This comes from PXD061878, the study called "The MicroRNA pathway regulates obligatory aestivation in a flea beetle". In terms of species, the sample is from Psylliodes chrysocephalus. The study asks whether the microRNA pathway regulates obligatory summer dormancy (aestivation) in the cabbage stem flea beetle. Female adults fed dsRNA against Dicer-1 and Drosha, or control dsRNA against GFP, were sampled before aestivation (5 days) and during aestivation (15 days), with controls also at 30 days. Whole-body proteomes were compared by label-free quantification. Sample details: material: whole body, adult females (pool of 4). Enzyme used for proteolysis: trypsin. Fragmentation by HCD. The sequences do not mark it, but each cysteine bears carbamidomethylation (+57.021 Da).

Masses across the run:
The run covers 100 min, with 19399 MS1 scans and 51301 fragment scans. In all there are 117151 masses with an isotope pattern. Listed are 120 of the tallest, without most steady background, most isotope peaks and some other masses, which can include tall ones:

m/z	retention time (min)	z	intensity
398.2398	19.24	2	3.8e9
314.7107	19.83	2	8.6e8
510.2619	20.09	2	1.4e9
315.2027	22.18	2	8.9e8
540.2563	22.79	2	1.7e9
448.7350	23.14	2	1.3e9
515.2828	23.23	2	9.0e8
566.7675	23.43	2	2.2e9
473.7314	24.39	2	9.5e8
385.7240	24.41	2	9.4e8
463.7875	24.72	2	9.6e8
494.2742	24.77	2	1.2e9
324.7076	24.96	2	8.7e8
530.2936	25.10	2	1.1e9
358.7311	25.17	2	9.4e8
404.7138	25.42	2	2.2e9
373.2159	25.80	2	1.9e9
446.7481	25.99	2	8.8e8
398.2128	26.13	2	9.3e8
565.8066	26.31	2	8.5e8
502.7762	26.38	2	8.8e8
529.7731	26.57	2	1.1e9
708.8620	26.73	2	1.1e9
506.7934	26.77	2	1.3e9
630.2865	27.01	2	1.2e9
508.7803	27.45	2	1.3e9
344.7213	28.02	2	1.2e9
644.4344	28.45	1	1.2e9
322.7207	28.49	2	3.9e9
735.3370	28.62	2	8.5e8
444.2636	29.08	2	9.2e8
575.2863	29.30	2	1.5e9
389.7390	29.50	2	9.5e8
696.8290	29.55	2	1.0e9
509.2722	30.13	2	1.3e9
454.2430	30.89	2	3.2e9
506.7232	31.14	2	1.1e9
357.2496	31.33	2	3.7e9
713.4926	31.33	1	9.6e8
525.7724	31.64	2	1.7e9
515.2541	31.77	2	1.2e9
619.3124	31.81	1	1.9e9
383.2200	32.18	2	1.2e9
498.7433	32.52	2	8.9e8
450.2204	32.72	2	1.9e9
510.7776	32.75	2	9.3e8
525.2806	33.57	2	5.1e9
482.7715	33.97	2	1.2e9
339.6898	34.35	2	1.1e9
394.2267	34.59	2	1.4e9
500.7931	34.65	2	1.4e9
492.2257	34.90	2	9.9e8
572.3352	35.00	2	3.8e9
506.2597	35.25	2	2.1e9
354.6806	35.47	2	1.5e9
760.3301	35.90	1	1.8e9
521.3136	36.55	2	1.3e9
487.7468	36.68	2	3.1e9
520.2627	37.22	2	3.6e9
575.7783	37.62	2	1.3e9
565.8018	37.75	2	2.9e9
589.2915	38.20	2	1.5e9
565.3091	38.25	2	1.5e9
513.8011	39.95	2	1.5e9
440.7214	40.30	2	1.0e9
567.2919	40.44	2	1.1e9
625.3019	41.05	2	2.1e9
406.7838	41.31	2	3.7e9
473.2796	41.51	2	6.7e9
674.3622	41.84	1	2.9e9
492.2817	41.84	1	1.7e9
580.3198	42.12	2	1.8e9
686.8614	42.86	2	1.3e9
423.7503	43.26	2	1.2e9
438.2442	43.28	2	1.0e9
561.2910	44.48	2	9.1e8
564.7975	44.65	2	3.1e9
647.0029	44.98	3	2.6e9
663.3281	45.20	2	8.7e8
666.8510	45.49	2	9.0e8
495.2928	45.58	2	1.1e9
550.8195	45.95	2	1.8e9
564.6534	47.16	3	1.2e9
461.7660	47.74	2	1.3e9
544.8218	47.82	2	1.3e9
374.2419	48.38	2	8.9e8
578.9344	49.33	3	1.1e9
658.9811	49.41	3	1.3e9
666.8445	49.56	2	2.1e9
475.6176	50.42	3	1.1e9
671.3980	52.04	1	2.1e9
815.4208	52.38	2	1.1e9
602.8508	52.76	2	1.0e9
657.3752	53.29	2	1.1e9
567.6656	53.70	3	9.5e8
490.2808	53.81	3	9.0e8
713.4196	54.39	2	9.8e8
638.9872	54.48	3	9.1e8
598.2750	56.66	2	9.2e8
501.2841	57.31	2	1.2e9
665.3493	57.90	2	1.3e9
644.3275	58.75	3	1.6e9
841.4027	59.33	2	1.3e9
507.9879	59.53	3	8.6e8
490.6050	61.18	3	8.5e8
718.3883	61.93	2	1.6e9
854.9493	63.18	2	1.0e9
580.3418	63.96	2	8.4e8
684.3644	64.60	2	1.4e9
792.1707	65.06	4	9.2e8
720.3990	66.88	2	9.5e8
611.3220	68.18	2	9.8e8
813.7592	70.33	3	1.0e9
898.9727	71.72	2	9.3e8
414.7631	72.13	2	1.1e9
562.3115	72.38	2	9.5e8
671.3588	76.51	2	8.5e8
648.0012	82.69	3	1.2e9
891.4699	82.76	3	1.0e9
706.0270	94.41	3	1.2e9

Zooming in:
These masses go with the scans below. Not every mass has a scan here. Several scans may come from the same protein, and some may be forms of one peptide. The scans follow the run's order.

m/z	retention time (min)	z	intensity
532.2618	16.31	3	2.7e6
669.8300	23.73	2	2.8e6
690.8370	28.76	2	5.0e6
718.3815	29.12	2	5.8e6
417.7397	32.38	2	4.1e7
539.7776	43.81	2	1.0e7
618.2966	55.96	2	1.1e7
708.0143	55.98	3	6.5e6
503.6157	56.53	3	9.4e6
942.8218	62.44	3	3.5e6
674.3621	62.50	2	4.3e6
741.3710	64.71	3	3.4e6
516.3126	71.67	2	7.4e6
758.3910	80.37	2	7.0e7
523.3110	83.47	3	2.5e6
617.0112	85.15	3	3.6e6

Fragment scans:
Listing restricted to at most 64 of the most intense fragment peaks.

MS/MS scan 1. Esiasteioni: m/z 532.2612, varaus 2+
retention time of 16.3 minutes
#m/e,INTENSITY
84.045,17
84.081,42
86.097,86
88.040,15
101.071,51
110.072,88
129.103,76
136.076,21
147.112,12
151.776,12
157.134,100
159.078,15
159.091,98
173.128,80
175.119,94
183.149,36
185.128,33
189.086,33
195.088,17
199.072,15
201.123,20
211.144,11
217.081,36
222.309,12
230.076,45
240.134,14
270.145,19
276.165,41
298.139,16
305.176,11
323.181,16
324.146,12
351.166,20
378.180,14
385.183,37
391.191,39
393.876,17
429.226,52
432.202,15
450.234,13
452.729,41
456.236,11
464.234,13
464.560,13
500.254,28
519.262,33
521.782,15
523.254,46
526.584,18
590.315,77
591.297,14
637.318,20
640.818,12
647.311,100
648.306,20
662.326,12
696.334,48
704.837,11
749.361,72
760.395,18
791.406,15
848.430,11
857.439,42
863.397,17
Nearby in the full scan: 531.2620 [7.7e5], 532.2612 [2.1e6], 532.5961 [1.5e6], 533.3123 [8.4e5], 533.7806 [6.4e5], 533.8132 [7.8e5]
Fragment annotation: 175.119 = y1 | 276.165 = y2 | 391.191 = y3 | 863.397 = y7 | 432.202 = y7(2+) | 201.123 = b2 | 270.145 = b3-H2O | 173.128 = a2 | 523.254 = prec-H2O(2+) | 86.097 = imm L/I | 88.040 = imm D | 110.072 = imm H
Call: SLSTFHDTR (confidence 40%)
Source protein: Septin (PSYICH_LOCUS2897, A0A9P0CHW4), if the peptide is right

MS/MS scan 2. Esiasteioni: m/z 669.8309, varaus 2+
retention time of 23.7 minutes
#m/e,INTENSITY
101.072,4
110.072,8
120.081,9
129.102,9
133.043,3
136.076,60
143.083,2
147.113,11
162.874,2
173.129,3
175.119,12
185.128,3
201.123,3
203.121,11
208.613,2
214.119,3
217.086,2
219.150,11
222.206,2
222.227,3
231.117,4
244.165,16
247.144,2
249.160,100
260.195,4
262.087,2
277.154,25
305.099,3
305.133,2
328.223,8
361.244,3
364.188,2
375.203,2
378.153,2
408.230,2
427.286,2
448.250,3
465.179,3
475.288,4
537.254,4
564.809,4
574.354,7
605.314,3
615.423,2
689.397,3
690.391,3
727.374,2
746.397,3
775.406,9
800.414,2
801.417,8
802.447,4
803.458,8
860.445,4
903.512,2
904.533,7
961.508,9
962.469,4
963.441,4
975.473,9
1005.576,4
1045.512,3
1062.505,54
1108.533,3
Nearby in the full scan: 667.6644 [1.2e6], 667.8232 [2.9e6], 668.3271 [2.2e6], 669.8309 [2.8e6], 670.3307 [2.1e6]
Fragment annotation: 147.113 = y1 | 260.195 = y2 | 361.244 = y3 | 475.288 = y4 | 574.354 = y5 | 746.397 = y7 | 860.445 = y8 | 975.473 = y9 | 1062.505 = y10 | 277.154 = b2 | 364.188 = b3 | 129.102 = y1-H2O | 249.160 = a2 | 173.129 = internal-IS-CO | 201.123 = internal-IS | 214.119 = internal-VN | 136.076 = imm Y
Call: YISDNGDVNTLK (confidence 99%)
Source protein: phenylalanine--tRNA ligase (PSYICH_LOCUS13131, A0A9P0D821)

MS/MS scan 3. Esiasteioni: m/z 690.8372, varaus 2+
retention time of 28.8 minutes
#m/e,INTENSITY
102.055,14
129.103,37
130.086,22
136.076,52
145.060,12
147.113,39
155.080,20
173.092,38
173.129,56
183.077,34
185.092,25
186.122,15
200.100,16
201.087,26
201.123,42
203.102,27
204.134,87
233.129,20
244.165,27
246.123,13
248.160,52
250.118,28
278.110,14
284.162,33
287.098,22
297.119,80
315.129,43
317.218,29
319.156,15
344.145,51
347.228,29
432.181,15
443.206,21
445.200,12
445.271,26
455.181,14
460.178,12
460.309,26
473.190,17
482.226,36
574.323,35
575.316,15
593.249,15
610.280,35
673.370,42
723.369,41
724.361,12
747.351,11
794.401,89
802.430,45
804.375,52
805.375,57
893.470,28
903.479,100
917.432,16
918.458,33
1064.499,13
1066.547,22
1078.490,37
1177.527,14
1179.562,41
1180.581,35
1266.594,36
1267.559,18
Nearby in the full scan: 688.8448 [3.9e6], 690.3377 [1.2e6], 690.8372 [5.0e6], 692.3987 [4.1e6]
Fragment annotation: 147.113 = y1 | 204.134 = y2 | 317.218 = y3 | 445.271 = y4 | 574.323 = y5 | 802.430 = y7 | 903.479 = y8 | 1066.547 = y9 | 1180.581 = y10 | 201.087 = b2 | 315.129 = b3 | 1177.527 = b10 | 129.103 = y1-H2O | 130.086 = y1-NH3 | 186.122 = y2-H2O | 183.077 = b2-H2O | 297.119 = b3-H2O | 460.178 = b4-H2O | 102.055 = a1 | 173.092 = a2 | 136.076 = imm Y
Call: EANYTEVEQIGK (confidence 99%)
Source protein: Rhodanese domain-containing protein (PSYICH_LOCUS12468, A0A9P0D5L8)

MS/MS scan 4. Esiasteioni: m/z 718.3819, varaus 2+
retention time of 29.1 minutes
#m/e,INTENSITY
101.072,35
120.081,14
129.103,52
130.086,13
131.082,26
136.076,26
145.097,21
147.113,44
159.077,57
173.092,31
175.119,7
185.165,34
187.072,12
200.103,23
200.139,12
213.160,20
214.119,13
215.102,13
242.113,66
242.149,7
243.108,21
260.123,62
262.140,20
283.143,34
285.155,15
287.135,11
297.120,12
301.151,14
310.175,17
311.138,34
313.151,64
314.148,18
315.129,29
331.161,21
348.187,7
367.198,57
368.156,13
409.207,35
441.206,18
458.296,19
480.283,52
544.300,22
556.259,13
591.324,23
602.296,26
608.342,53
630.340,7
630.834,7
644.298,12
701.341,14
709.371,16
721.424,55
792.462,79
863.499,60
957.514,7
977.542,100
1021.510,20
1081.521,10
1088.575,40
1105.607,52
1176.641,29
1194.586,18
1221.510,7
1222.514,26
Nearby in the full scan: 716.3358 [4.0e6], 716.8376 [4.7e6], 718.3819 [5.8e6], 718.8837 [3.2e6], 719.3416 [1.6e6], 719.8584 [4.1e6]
Fragment annotation: 147.113 = y1 | 310.175 = y2 | 367.198 = y3 | 480.283 = y4 | 608.342 = y5 | 721.424 = y6 | 792.462 = y7 | 863.499 = y8 | 977.542 = y9 | 1105.607 = y10 | 1176.641 = y11 | 159.077 = b2 | 260.123 = b3 | 331.161 = b4 | 644.298 = b7 | 129.103 = y1-H2O | 130.086 = y1-NH3 | 1088.575 = y10-NH3 | 630.340 = y12-H2O(2+) | 630.834 = y12-NH3(2+) | 242.113 = b3-H2O | 313.151 = b4-H2O | 441.206 = b5-H2O | 131.082 = a2 | 709.371 = prec-H2O(2+) | 145.097 = internal-AT-CO | 173.092 = internal-AT | 200.103 = internal-AQ | 242.149 = internal-IQ | 243.108 = internal-QN | 283.143 = internal-TAQ-H2O | 301.151 = internal-TAQ | 314.148 = internal-AQN | 101.072 = imm Q | 136.076 = imm Y
Call: SATAQNAAIQLGYK (confidence 99%)
Source protein: Rhodanese domain-containing protein (PSYICH_LOCUS12468, A0A9P0D5L8)

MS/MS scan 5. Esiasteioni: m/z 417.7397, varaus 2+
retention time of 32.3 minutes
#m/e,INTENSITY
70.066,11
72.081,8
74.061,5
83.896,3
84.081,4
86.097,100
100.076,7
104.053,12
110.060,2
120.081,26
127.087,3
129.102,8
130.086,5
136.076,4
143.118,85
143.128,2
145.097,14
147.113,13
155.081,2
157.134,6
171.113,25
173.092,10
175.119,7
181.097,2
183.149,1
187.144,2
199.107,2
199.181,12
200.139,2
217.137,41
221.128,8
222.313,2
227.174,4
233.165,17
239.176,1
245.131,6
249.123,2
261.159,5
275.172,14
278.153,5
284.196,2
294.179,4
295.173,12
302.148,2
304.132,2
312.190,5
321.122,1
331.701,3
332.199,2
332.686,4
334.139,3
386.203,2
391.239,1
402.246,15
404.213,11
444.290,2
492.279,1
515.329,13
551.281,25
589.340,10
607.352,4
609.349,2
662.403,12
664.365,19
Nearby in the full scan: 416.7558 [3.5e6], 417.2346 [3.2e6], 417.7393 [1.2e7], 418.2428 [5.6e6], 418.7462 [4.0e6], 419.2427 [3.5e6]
Fragment annotation: none made
Call: unassigned

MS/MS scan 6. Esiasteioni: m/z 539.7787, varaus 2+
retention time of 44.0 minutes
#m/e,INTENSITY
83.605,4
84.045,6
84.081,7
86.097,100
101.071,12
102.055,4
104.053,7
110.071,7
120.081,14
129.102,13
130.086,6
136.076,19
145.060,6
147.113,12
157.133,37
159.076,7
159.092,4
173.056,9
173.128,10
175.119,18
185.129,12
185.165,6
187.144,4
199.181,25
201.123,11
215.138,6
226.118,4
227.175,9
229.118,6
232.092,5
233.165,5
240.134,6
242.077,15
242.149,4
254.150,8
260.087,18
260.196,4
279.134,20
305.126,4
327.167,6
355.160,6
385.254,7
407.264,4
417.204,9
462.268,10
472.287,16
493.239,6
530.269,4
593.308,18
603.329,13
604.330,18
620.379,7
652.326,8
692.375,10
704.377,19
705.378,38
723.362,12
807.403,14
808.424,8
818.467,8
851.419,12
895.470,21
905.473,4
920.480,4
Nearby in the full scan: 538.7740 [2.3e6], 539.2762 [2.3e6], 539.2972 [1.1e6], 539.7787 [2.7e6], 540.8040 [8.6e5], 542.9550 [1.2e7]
Fragment annotation: 175.119 = y1 | 462.268 = y4 | 593.308 = y5 | 692.375 = y6 | 807.403 = y7 | 920.480 = y8 | 159.076 = b2 | 254.150 = b3-H2O | 86.097 = imm L/I | 104.053 = imm M
Call: GTLDVMSSLR (confidence 85%)
Source protein: Mannosyltransferase (PSYICH_LOCUS11762, A0A9P0D4R4)

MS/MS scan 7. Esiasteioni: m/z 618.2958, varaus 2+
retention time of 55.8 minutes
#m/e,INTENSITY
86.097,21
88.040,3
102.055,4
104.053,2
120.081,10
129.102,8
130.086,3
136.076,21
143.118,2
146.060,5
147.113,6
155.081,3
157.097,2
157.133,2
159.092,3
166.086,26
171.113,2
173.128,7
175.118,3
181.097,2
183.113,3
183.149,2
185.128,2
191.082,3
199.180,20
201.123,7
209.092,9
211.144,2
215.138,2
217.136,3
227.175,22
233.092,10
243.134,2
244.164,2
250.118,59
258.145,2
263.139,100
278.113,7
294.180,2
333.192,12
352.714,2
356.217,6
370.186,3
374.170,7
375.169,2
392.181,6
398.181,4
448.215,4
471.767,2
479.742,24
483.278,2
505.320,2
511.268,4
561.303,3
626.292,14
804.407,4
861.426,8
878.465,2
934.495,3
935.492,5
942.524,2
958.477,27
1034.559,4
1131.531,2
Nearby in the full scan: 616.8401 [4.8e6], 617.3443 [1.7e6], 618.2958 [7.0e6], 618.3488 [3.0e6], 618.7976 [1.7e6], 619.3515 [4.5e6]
Fragment annotation: 147.113 = y1 | 333.192 = y2 | 448.215 = y3 | 561.303 = y4 | 804.407 = y6 | 861.426 = y7 | 958.477 = y8 | 479.742 = y8(2+) | 278.113 = b2 | 375.169 = b3 | 129.102 = y1-H2O | 130.086 = y1-NH3 | 250.118 = a2 | 398.181 = internal-PGGW | 511.268 = internal-PGGWL | 626.292 = internal-PGGWLD | 86.097 = imm L/I | 88.040 = imm D | 136.076 = imm Y | 159.092 = imm W
Call: NYPGGWLDWK (confidence 99%)
Source protein: Rhodanese domain-containing protein (PSYICH_LOCUS12468, A0A9P0D5L8)

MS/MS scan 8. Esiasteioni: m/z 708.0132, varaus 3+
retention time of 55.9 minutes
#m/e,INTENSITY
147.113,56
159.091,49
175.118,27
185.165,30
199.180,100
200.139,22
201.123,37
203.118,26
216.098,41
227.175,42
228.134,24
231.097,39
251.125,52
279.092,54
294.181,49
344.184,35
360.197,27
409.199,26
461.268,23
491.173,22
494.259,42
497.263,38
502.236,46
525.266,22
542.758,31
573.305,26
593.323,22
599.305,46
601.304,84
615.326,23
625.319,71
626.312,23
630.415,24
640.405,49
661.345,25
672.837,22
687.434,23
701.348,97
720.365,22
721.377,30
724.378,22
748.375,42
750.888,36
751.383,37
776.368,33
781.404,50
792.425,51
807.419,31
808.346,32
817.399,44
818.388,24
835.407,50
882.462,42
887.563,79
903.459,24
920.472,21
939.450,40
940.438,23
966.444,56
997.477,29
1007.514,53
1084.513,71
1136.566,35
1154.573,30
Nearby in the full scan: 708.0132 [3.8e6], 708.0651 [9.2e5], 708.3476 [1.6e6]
Fragment annotation: 175.118 = y1 | 360.197 = y3 | 497.263 = y4 | 625.319 = y6 | 724.378 = y7 | 781.404 = y8 | 882.462 = y9 | 997.477 = y10 | 1084.513 = y11 | 542.758 = y11(2+) | 599.305 = y12(2+) | 672.837 = y13(2+) | 701.348 = y14(2+) | 750.888 = y15(2+) | 807.419 = y16(2+) | 279.092 = b2 | 491.173 = b4-H2O | 228.134 = internal-VGA | 344.184 = internal-TEL | 751.383 = y15(2+) 13C
Call: YDTELVGFLSDTGVGAHGQR (confidence 99%)
Source protein: Arrestin C-terminal-like domain-containing protein (PSYICH_LOCUS11991, A0A9P0D0H4)
Another precursor seems to contribute: RSGSNVFSMFSQAQVAEFK (3+), giving 147.113 = y1 | 294.181 = y2 | 494.259 = y4 | 502.236 = b5 | 601.304 = b6 | 748.375 = b7 | 792.425 = y7 | 835.407 = b8 | 966.444 = b9 | 1007.514 = y9

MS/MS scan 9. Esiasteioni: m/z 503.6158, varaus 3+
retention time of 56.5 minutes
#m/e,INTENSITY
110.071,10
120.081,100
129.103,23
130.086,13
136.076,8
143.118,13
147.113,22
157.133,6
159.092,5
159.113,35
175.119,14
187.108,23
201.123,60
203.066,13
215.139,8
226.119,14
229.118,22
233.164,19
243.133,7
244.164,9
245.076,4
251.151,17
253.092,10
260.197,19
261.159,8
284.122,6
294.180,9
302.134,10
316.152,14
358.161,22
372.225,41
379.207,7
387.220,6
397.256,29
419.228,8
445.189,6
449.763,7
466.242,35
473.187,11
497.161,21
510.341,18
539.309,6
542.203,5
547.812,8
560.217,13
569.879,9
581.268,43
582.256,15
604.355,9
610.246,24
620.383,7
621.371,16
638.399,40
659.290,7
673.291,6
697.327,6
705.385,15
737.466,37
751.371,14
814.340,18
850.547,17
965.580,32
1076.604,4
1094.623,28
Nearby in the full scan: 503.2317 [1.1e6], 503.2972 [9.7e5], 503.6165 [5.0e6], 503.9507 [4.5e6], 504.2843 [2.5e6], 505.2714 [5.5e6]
Fragment annotation: 147.113 = y1 | 260.197 = y2 | 397.256 = y3 | 510.341 = y4 | 638.399 = y5 | 737.466 = y6 | 850.547 = y7 | 965.580 = y8 | 1094.623 = y9 | 547.812 = y9(2+) | 604.355 = y10(2+) | 705.385 = y12(2+) | 187.108 = b2 | 302.134 = b3 | 659.290 = b6 | 129.103 = y1-H2O | 130.086 = y1-NH3 | 621.371 = y5-NH3 | 1076.604 = y9-H2O | 284.122 = b3-H2O | 159.113 = a2 | 316.152 = internal-SDI | 358.161 = internal-DIE | 379.207 = internal-QLH | 473.187 = internal-DIED | 110.071 = imm H
Call: VSDIEDLVQLHLK (confidence 99%)
Source protein: phenylalanine--tRNA ligase (PSYICH_LOCUS13131, A0A9P0D821)

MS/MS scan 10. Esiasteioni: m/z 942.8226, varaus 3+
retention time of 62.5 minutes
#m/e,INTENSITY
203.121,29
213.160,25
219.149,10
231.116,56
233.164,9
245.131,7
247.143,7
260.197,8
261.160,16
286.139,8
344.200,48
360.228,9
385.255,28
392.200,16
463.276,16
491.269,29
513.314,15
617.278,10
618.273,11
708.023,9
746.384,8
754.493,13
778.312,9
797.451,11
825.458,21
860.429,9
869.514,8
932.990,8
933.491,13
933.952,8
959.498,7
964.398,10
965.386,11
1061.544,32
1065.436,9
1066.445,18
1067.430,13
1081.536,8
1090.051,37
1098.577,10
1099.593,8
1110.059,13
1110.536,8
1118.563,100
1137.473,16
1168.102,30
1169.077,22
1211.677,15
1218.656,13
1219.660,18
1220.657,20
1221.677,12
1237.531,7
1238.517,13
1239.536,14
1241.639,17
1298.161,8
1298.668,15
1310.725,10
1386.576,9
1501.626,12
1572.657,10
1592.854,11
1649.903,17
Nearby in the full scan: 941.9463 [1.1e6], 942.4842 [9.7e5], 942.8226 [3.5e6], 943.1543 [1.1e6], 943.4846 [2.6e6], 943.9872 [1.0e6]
Fragment annotation: 385.255 = y3 | 513.314 = y4 | 754.493 = y6 | 869.514 = y7 | 1098.577 = y9 | 1211.677 = y10 | 1310.725 = y11 | 1592.854 = y14 | 1649.903 = y15 | 825.458 = y15(2+) | 932.990 = y17(2+) | 1061.544 = y19(2+) | 1090.051 = y20(2+) | 1118.563 = y21(2+) | 1168.102 = y22(2+) | 1241.639 = y23(2+) | 1298.161 = y24(2+) | 231.116 = b2 | 344.200 = b3 | 491.269 = b4 | 1081.536 = y20-NH3(2+) | 1110.059 = y21-NH3(2+) | 203.121 = a2 | 463.276 = a4 | 213.160 = internal-VL | 219.149 = internal-FV-CO | 233.164 = internal-LF-CO | 245.131 = internal-ML | 247.143 = internal-FV | 261.160 = internal-LF | 360.228 = internal-LFV | 392.200 = internal-MLF | 933.491 = y17(2+) 13C | 1298.668 = y24(2+) 13C
Call: VMLFVGGPCSQGPGQVLNDDLKQPIR picked at isotope +1 (confidence 99%)
Source protein: Protein transport protein SEC23 (PSYICH_LOCUS8254, A0A9P0CWT3)

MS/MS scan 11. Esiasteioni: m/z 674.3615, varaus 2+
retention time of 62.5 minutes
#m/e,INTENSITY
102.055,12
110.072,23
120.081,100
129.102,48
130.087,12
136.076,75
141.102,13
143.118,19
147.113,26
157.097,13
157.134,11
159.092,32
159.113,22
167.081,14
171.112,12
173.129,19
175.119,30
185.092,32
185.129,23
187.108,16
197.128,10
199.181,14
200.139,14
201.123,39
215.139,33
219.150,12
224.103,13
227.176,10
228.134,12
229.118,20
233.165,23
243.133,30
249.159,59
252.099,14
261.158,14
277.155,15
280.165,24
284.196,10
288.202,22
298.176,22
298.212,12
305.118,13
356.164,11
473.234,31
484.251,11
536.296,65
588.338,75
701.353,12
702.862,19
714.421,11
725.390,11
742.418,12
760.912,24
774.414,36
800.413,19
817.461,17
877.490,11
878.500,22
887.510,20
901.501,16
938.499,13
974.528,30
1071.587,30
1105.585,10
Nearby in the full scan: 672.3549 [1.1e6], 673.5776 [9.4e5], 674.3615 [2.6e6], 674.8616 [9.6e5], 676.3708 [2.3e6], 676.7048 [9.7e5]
Fragment annotation: 147.113 = y1 | 261.158 = y2 | 473.234 = y4 | 701.353 = y6 | 800.413 = y7 | 187.108 = b2 | 129.102 = y1-H2O | 130.087 = y1-NH3 | 159.113 = a2 | 120.081 = imm F
Call: SVFTIVLDPDNK (confidence 80%)
Source protein: Protein sleepless (PSYICH_LOCUS15362, A0A9P0DE14), if the peptide is right

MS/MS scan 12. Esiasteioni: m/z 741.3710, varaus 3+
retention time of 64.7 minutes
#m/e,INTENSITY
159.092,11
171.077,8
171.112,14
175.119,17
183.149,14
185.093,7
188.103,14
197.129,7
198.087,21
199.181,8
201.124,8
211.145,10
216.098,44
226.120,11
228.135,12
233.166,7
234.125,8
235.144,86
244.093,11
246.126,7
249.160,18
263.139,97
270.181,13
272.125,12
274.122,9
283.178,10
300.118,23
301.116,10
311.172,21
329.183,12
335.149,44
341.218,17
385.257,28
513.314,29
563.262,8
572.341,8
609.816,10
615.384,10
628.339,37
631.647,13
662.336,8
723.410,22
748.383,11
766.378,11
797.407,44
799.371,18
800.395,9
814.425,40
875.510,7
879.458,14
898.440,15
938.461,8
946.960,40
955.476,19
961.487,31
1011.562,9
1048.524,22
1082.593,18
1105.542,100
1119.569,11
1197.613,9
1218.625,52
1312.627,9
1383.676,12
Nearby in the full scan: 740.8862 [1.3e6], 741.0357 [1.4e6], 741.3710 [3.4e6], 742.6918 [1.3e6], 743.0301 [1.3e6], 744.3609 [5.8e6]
Fragment annotation: 175.119 = y1 | 335.149 = y2 | 563.262 = y4 | 662.336 = y5 | 955.476 = y8 | 1197.613 = y10 | 1312.627 = y11 | 1383.676 = y12 | 797.407 = y14(2+) | 946.960 = y17(2+) | 631.647 = y17(3+) | 216.098 = b2 | 329.183 = b3 | 938.461 = y8-NH3 | 198.087 = b2-H2O | 311.172 = b3-H2O | 188.103 = a2 | 270.181 = internal-LGV | 300.118 = internal-PSD
Call: NTLPSDPLADELGVHVLDCR picked at isotope +1 (confidence 99%)
Source protein: Ubiquitin-protein ligase E3A (PSYICH_LOCUS14270, A0A9P0GKC3)

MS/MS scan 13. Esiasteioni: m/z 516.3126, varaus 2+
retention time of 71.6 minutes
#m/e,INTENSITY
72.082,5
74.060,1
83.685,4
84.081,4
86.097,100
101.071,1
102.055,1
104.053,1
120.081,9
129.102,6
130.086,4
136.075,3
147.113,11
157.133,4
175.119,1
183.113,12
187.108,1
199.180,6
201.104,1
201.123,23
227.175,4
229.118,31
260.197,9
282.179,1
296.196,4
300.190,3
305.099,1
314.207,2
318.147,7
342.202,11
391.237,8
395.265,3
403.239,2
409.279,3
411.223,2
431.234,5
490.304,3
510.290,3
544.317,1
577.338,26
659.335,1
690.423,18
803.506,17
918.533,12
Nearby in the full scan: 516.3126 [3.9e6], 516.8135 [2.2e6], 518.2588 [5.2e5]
Fragment annotation: 147.113 = y1 | 260.197 = y2 | 391.237 = y3 | 490.304 = y4 | 577.338 = y5 | 690.423 = y6 | 803.506 = y7 | 918.533 = y8 | 229.118 = b2 | 342.202 = b3 | 129.102 = y1-H2O | 130.086 = y1-NH3 | 201.123 = a2 | 314.207 = a3 | 187.108 = internal-SV | 199.180 = internal-LL-CO | 227.175 = internal-LL | 282.179 = internal-LSV-H2O | 300.190 = internal-LSV | 318.147 = internal-SVM | 431.234 = internal-LSVM | 72.082 = imm V | 84.081 = imm K-NH3 | 86.097 = imm L/I | 104.053 = imm M
Call: LDLLSVMIK (confidence 99%)
Source protein: UBC core domain-containing protein (PSYICH_LOCUS8136, A0A9P0GBR6)

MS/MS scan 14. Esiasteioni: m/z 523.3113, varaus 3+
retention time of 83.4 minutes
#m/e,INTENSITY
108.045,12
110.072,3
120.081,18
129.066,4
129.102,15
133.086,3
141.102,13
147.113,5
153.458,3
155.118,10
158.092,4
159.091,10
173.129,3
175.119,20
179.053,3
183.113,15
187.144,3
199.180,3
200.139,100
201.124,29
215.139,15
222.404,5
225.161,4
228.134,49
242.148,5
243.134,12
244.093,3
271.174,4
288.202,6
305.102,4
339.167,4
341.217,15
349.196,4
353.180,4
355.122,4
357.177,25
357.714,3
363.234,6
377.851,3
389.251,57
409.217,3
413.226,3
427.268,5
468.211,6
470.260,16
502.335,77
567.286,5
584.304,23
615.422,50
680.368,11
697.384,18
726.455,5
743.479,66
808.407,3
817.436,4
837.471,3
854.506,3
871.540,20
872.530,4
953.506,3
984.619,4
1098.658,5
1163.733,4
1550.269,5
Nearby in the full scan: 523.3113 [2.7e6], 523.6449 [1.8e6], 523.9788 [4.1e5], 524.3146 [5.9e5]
Fragment annotation: 175.119 = y1 | 288.202 = y2 | 389.251 = y3 | 502.335 = y4 | 615.422 = y5 | 743.479 = y6 | 871.540 = y7 | 984.619 = y8 | 1098.658 = y9 | 228.134 = b2 | 341.217 = b3 | 470.260 = b4 | 584.304 = b5 | 697.384 = b6 | 953.506 = b8 | 158.092 = y1-NH3 | 271.174 = y2-NH3 | 726.455 = y6-NH3 | 363.234 = y6-H2O(2+) | 854.506 = y7-NH3 | 427.268 = y7-H2O(2+) | 680.368 = b6-NH3 | 200.139 = a2 | 187.144 = internal-IT-CO | 215.139 = internal-IT | 242.148 = internal-LQ | 243.134 = internal-LE | 244.093 = internal-EN | 339.167 = internal-LEN-H2O | 357.177 = internal-LEN
Call: NILENLQQLITLR (confidence 99%)
Source protein: Ubiquitin-protein ligase E3A (PSYICH_LOCUS14270, A0A9P0GKC3)

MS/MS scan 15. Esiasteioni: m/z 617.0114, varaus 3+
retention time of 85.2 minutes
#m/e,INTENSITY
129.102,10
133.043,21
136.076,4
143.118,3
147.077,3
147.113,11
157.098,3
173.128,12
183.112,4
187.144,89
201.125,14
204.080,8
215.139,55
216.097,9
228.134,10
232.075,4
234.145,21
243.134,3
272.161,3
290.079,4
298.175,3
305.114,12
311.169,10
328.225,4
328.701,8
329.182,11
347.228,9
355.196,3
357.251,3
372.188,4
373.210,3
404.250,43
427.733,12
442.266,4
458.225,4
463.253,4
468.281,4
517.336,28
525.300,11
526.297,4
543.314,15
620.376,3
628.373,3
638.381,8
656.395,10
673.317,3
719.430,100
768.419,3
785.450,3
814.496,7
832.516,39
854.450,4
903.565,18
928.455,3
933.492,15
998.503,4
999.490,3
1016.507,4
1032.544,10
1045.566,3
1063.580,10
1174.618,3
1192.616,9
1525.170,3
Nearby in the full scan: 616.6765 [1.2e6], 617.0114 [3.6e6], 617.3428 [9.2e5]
Fragment annotation: 147.113 = y1 | 234.145 = y2 | 347.228 = y3 | 404.250 = y4 | 517.336 = y5 | 719.430 = y7 | 832.516 = y8 | 1063.580 = y10 | 1192.616 = y11 | 215.139 = b2 | 328.225 = b3 | 442.266 = b4 | 543.314 = b5 | 656.395 = b6 | 1016.507 = b9 | 129.102 = y1-H2O | 814.496 = y8-H2O | 1045.566 = y10-H2O | 1174.618 = y11-H2O | 525.300 = b5-H2O | 638.381 = b6-H2O | 768.419 = b7-NH3 | 998.503 = b9-H2O | 999.490 = b9-NH3 | 187.144 = a2 | 173.128 = internal-LS-CO | 183.112 = internal-LS-H2O | 201.125 = internal-LS | 204.080 = internal-CA-CO | 216.097 = internal-NT | 228.134 = internal-IN | 232.075 = internal-CA | 243.134 = internal-LE | 272.161 = internal-TIG | 290.079 = internal-EC | 311.169 = internal-INT-H2O | 329.182 = internal-INT | 373.210 = internal-TTIG | 458.225 = internal-NTLE | 133.043 = imm C(cam)
Call: TLINTLECALTTIGLSK picked at isotope +1 (confidence 99%)
Source protein: Mannosyltransferase (PSYICH_LOCUS11762, A0A9P0D4R4)

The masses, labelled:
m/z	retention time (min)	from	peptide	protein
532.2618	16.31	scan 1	SLSTFHDTR (only a guess)	Septin (A0A9P0CHW4), if the peptide is right
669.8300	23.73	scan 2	YISDNGDVNTLK	phenylalanine--tRNA ligase (A0A9P0D821)
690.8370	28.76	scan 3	EANYTEVEQIGK	Rhodanese domain-containing protein (A0A9P0D5L8)
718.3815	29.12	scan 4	SATAQNAAIQLGYK	Rhodanese domain-containing protein (A0A9P0D5L8)
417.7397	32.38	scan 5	unlabelled	-
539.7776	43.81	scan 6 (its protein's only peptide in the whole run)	GTLDVMSSLR	Mannosyltransferase (A0A9P0D4R4) (rests on one peptide)
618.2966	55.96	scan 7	NYPGGWLDWK	Rhodanese domain-containing protein (A0A9P0D5L8)
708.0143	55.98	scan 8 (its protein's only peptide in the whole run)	YDTELVGFLSDTGVGAHGQR	Arrestin C-terminal-like domain-containing protein (A0A9P0D0H4) (rests on one peptide)
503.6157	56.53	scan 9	VSDIEDLVQLHLK	phenylalanine--tRNA ligase (A0A9P0D821)
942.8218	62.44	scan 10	VMLFVGGPCSQGPGQVLNDDLKQPIR picked at isotope +1	Protein transport protein SEC23 (A0A9P0CWT3)
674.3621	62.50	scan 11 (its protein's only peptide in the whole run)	SVFTIVLDPDNK (uncertain)	Protein sleepless (A0A9P0DE14), if the peptide is right (rests on one peptide)
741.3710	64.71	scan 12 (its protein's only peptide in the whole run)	NTLPSDPLADELGVHVLDCR picked at isotope +1	Ubiquitin-protein ligase E3A (A0A9P0GKC3) (rests on one peptide)
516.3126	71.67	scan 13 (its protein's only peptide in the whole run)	LDLLSVMIK	UBC core domain-containing protein (A0A9P0GBR6) (rests on one peptide)
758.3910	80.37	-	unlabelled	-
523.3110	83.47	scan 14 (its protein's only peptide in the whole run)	NILENLQQLITLR	Ubiquitin-protein ligase E3A (A0A9P0GKC3) (rests on one peptide)
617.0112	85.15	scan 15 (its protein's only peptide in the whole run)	TLINTLECALTTIGLSK picked at isotope +1	Mannosyltransferase (A0A9P0D4R4) (rests on one peptide)

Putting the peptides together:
- Scans 2 and 9: 2 peptides of phenylalanine--tRNA ligase (PSYICH_LOCUS13131, A0A9P0D821). These scans cover residues 11-22 and 125-137 of its 615 residues.
- Scans 3, 4 and 7: 3 peptides of Rhodanese domain-containing protein (PSYICH_LOCUS12468, A0A9P0D5L8). These scans cover residues 55-66, 137-150 and 154-163 of its 170 residues.
- Scans 6 and 15: 2 peptides of Mannosyltransferase (PSYICH_LOCUS11762, A0A9P0D4R4). These scans cover residues 128-144 and 359-368 of its 491 residues.
- Scans 12 and 14: 2 peptides of Ubiquitin-protein ligase E3A (PSYICH_LOCUS14270, A0A9P0GKC3). These scans cover residues 354-366 and 426-445 of its 879 residues.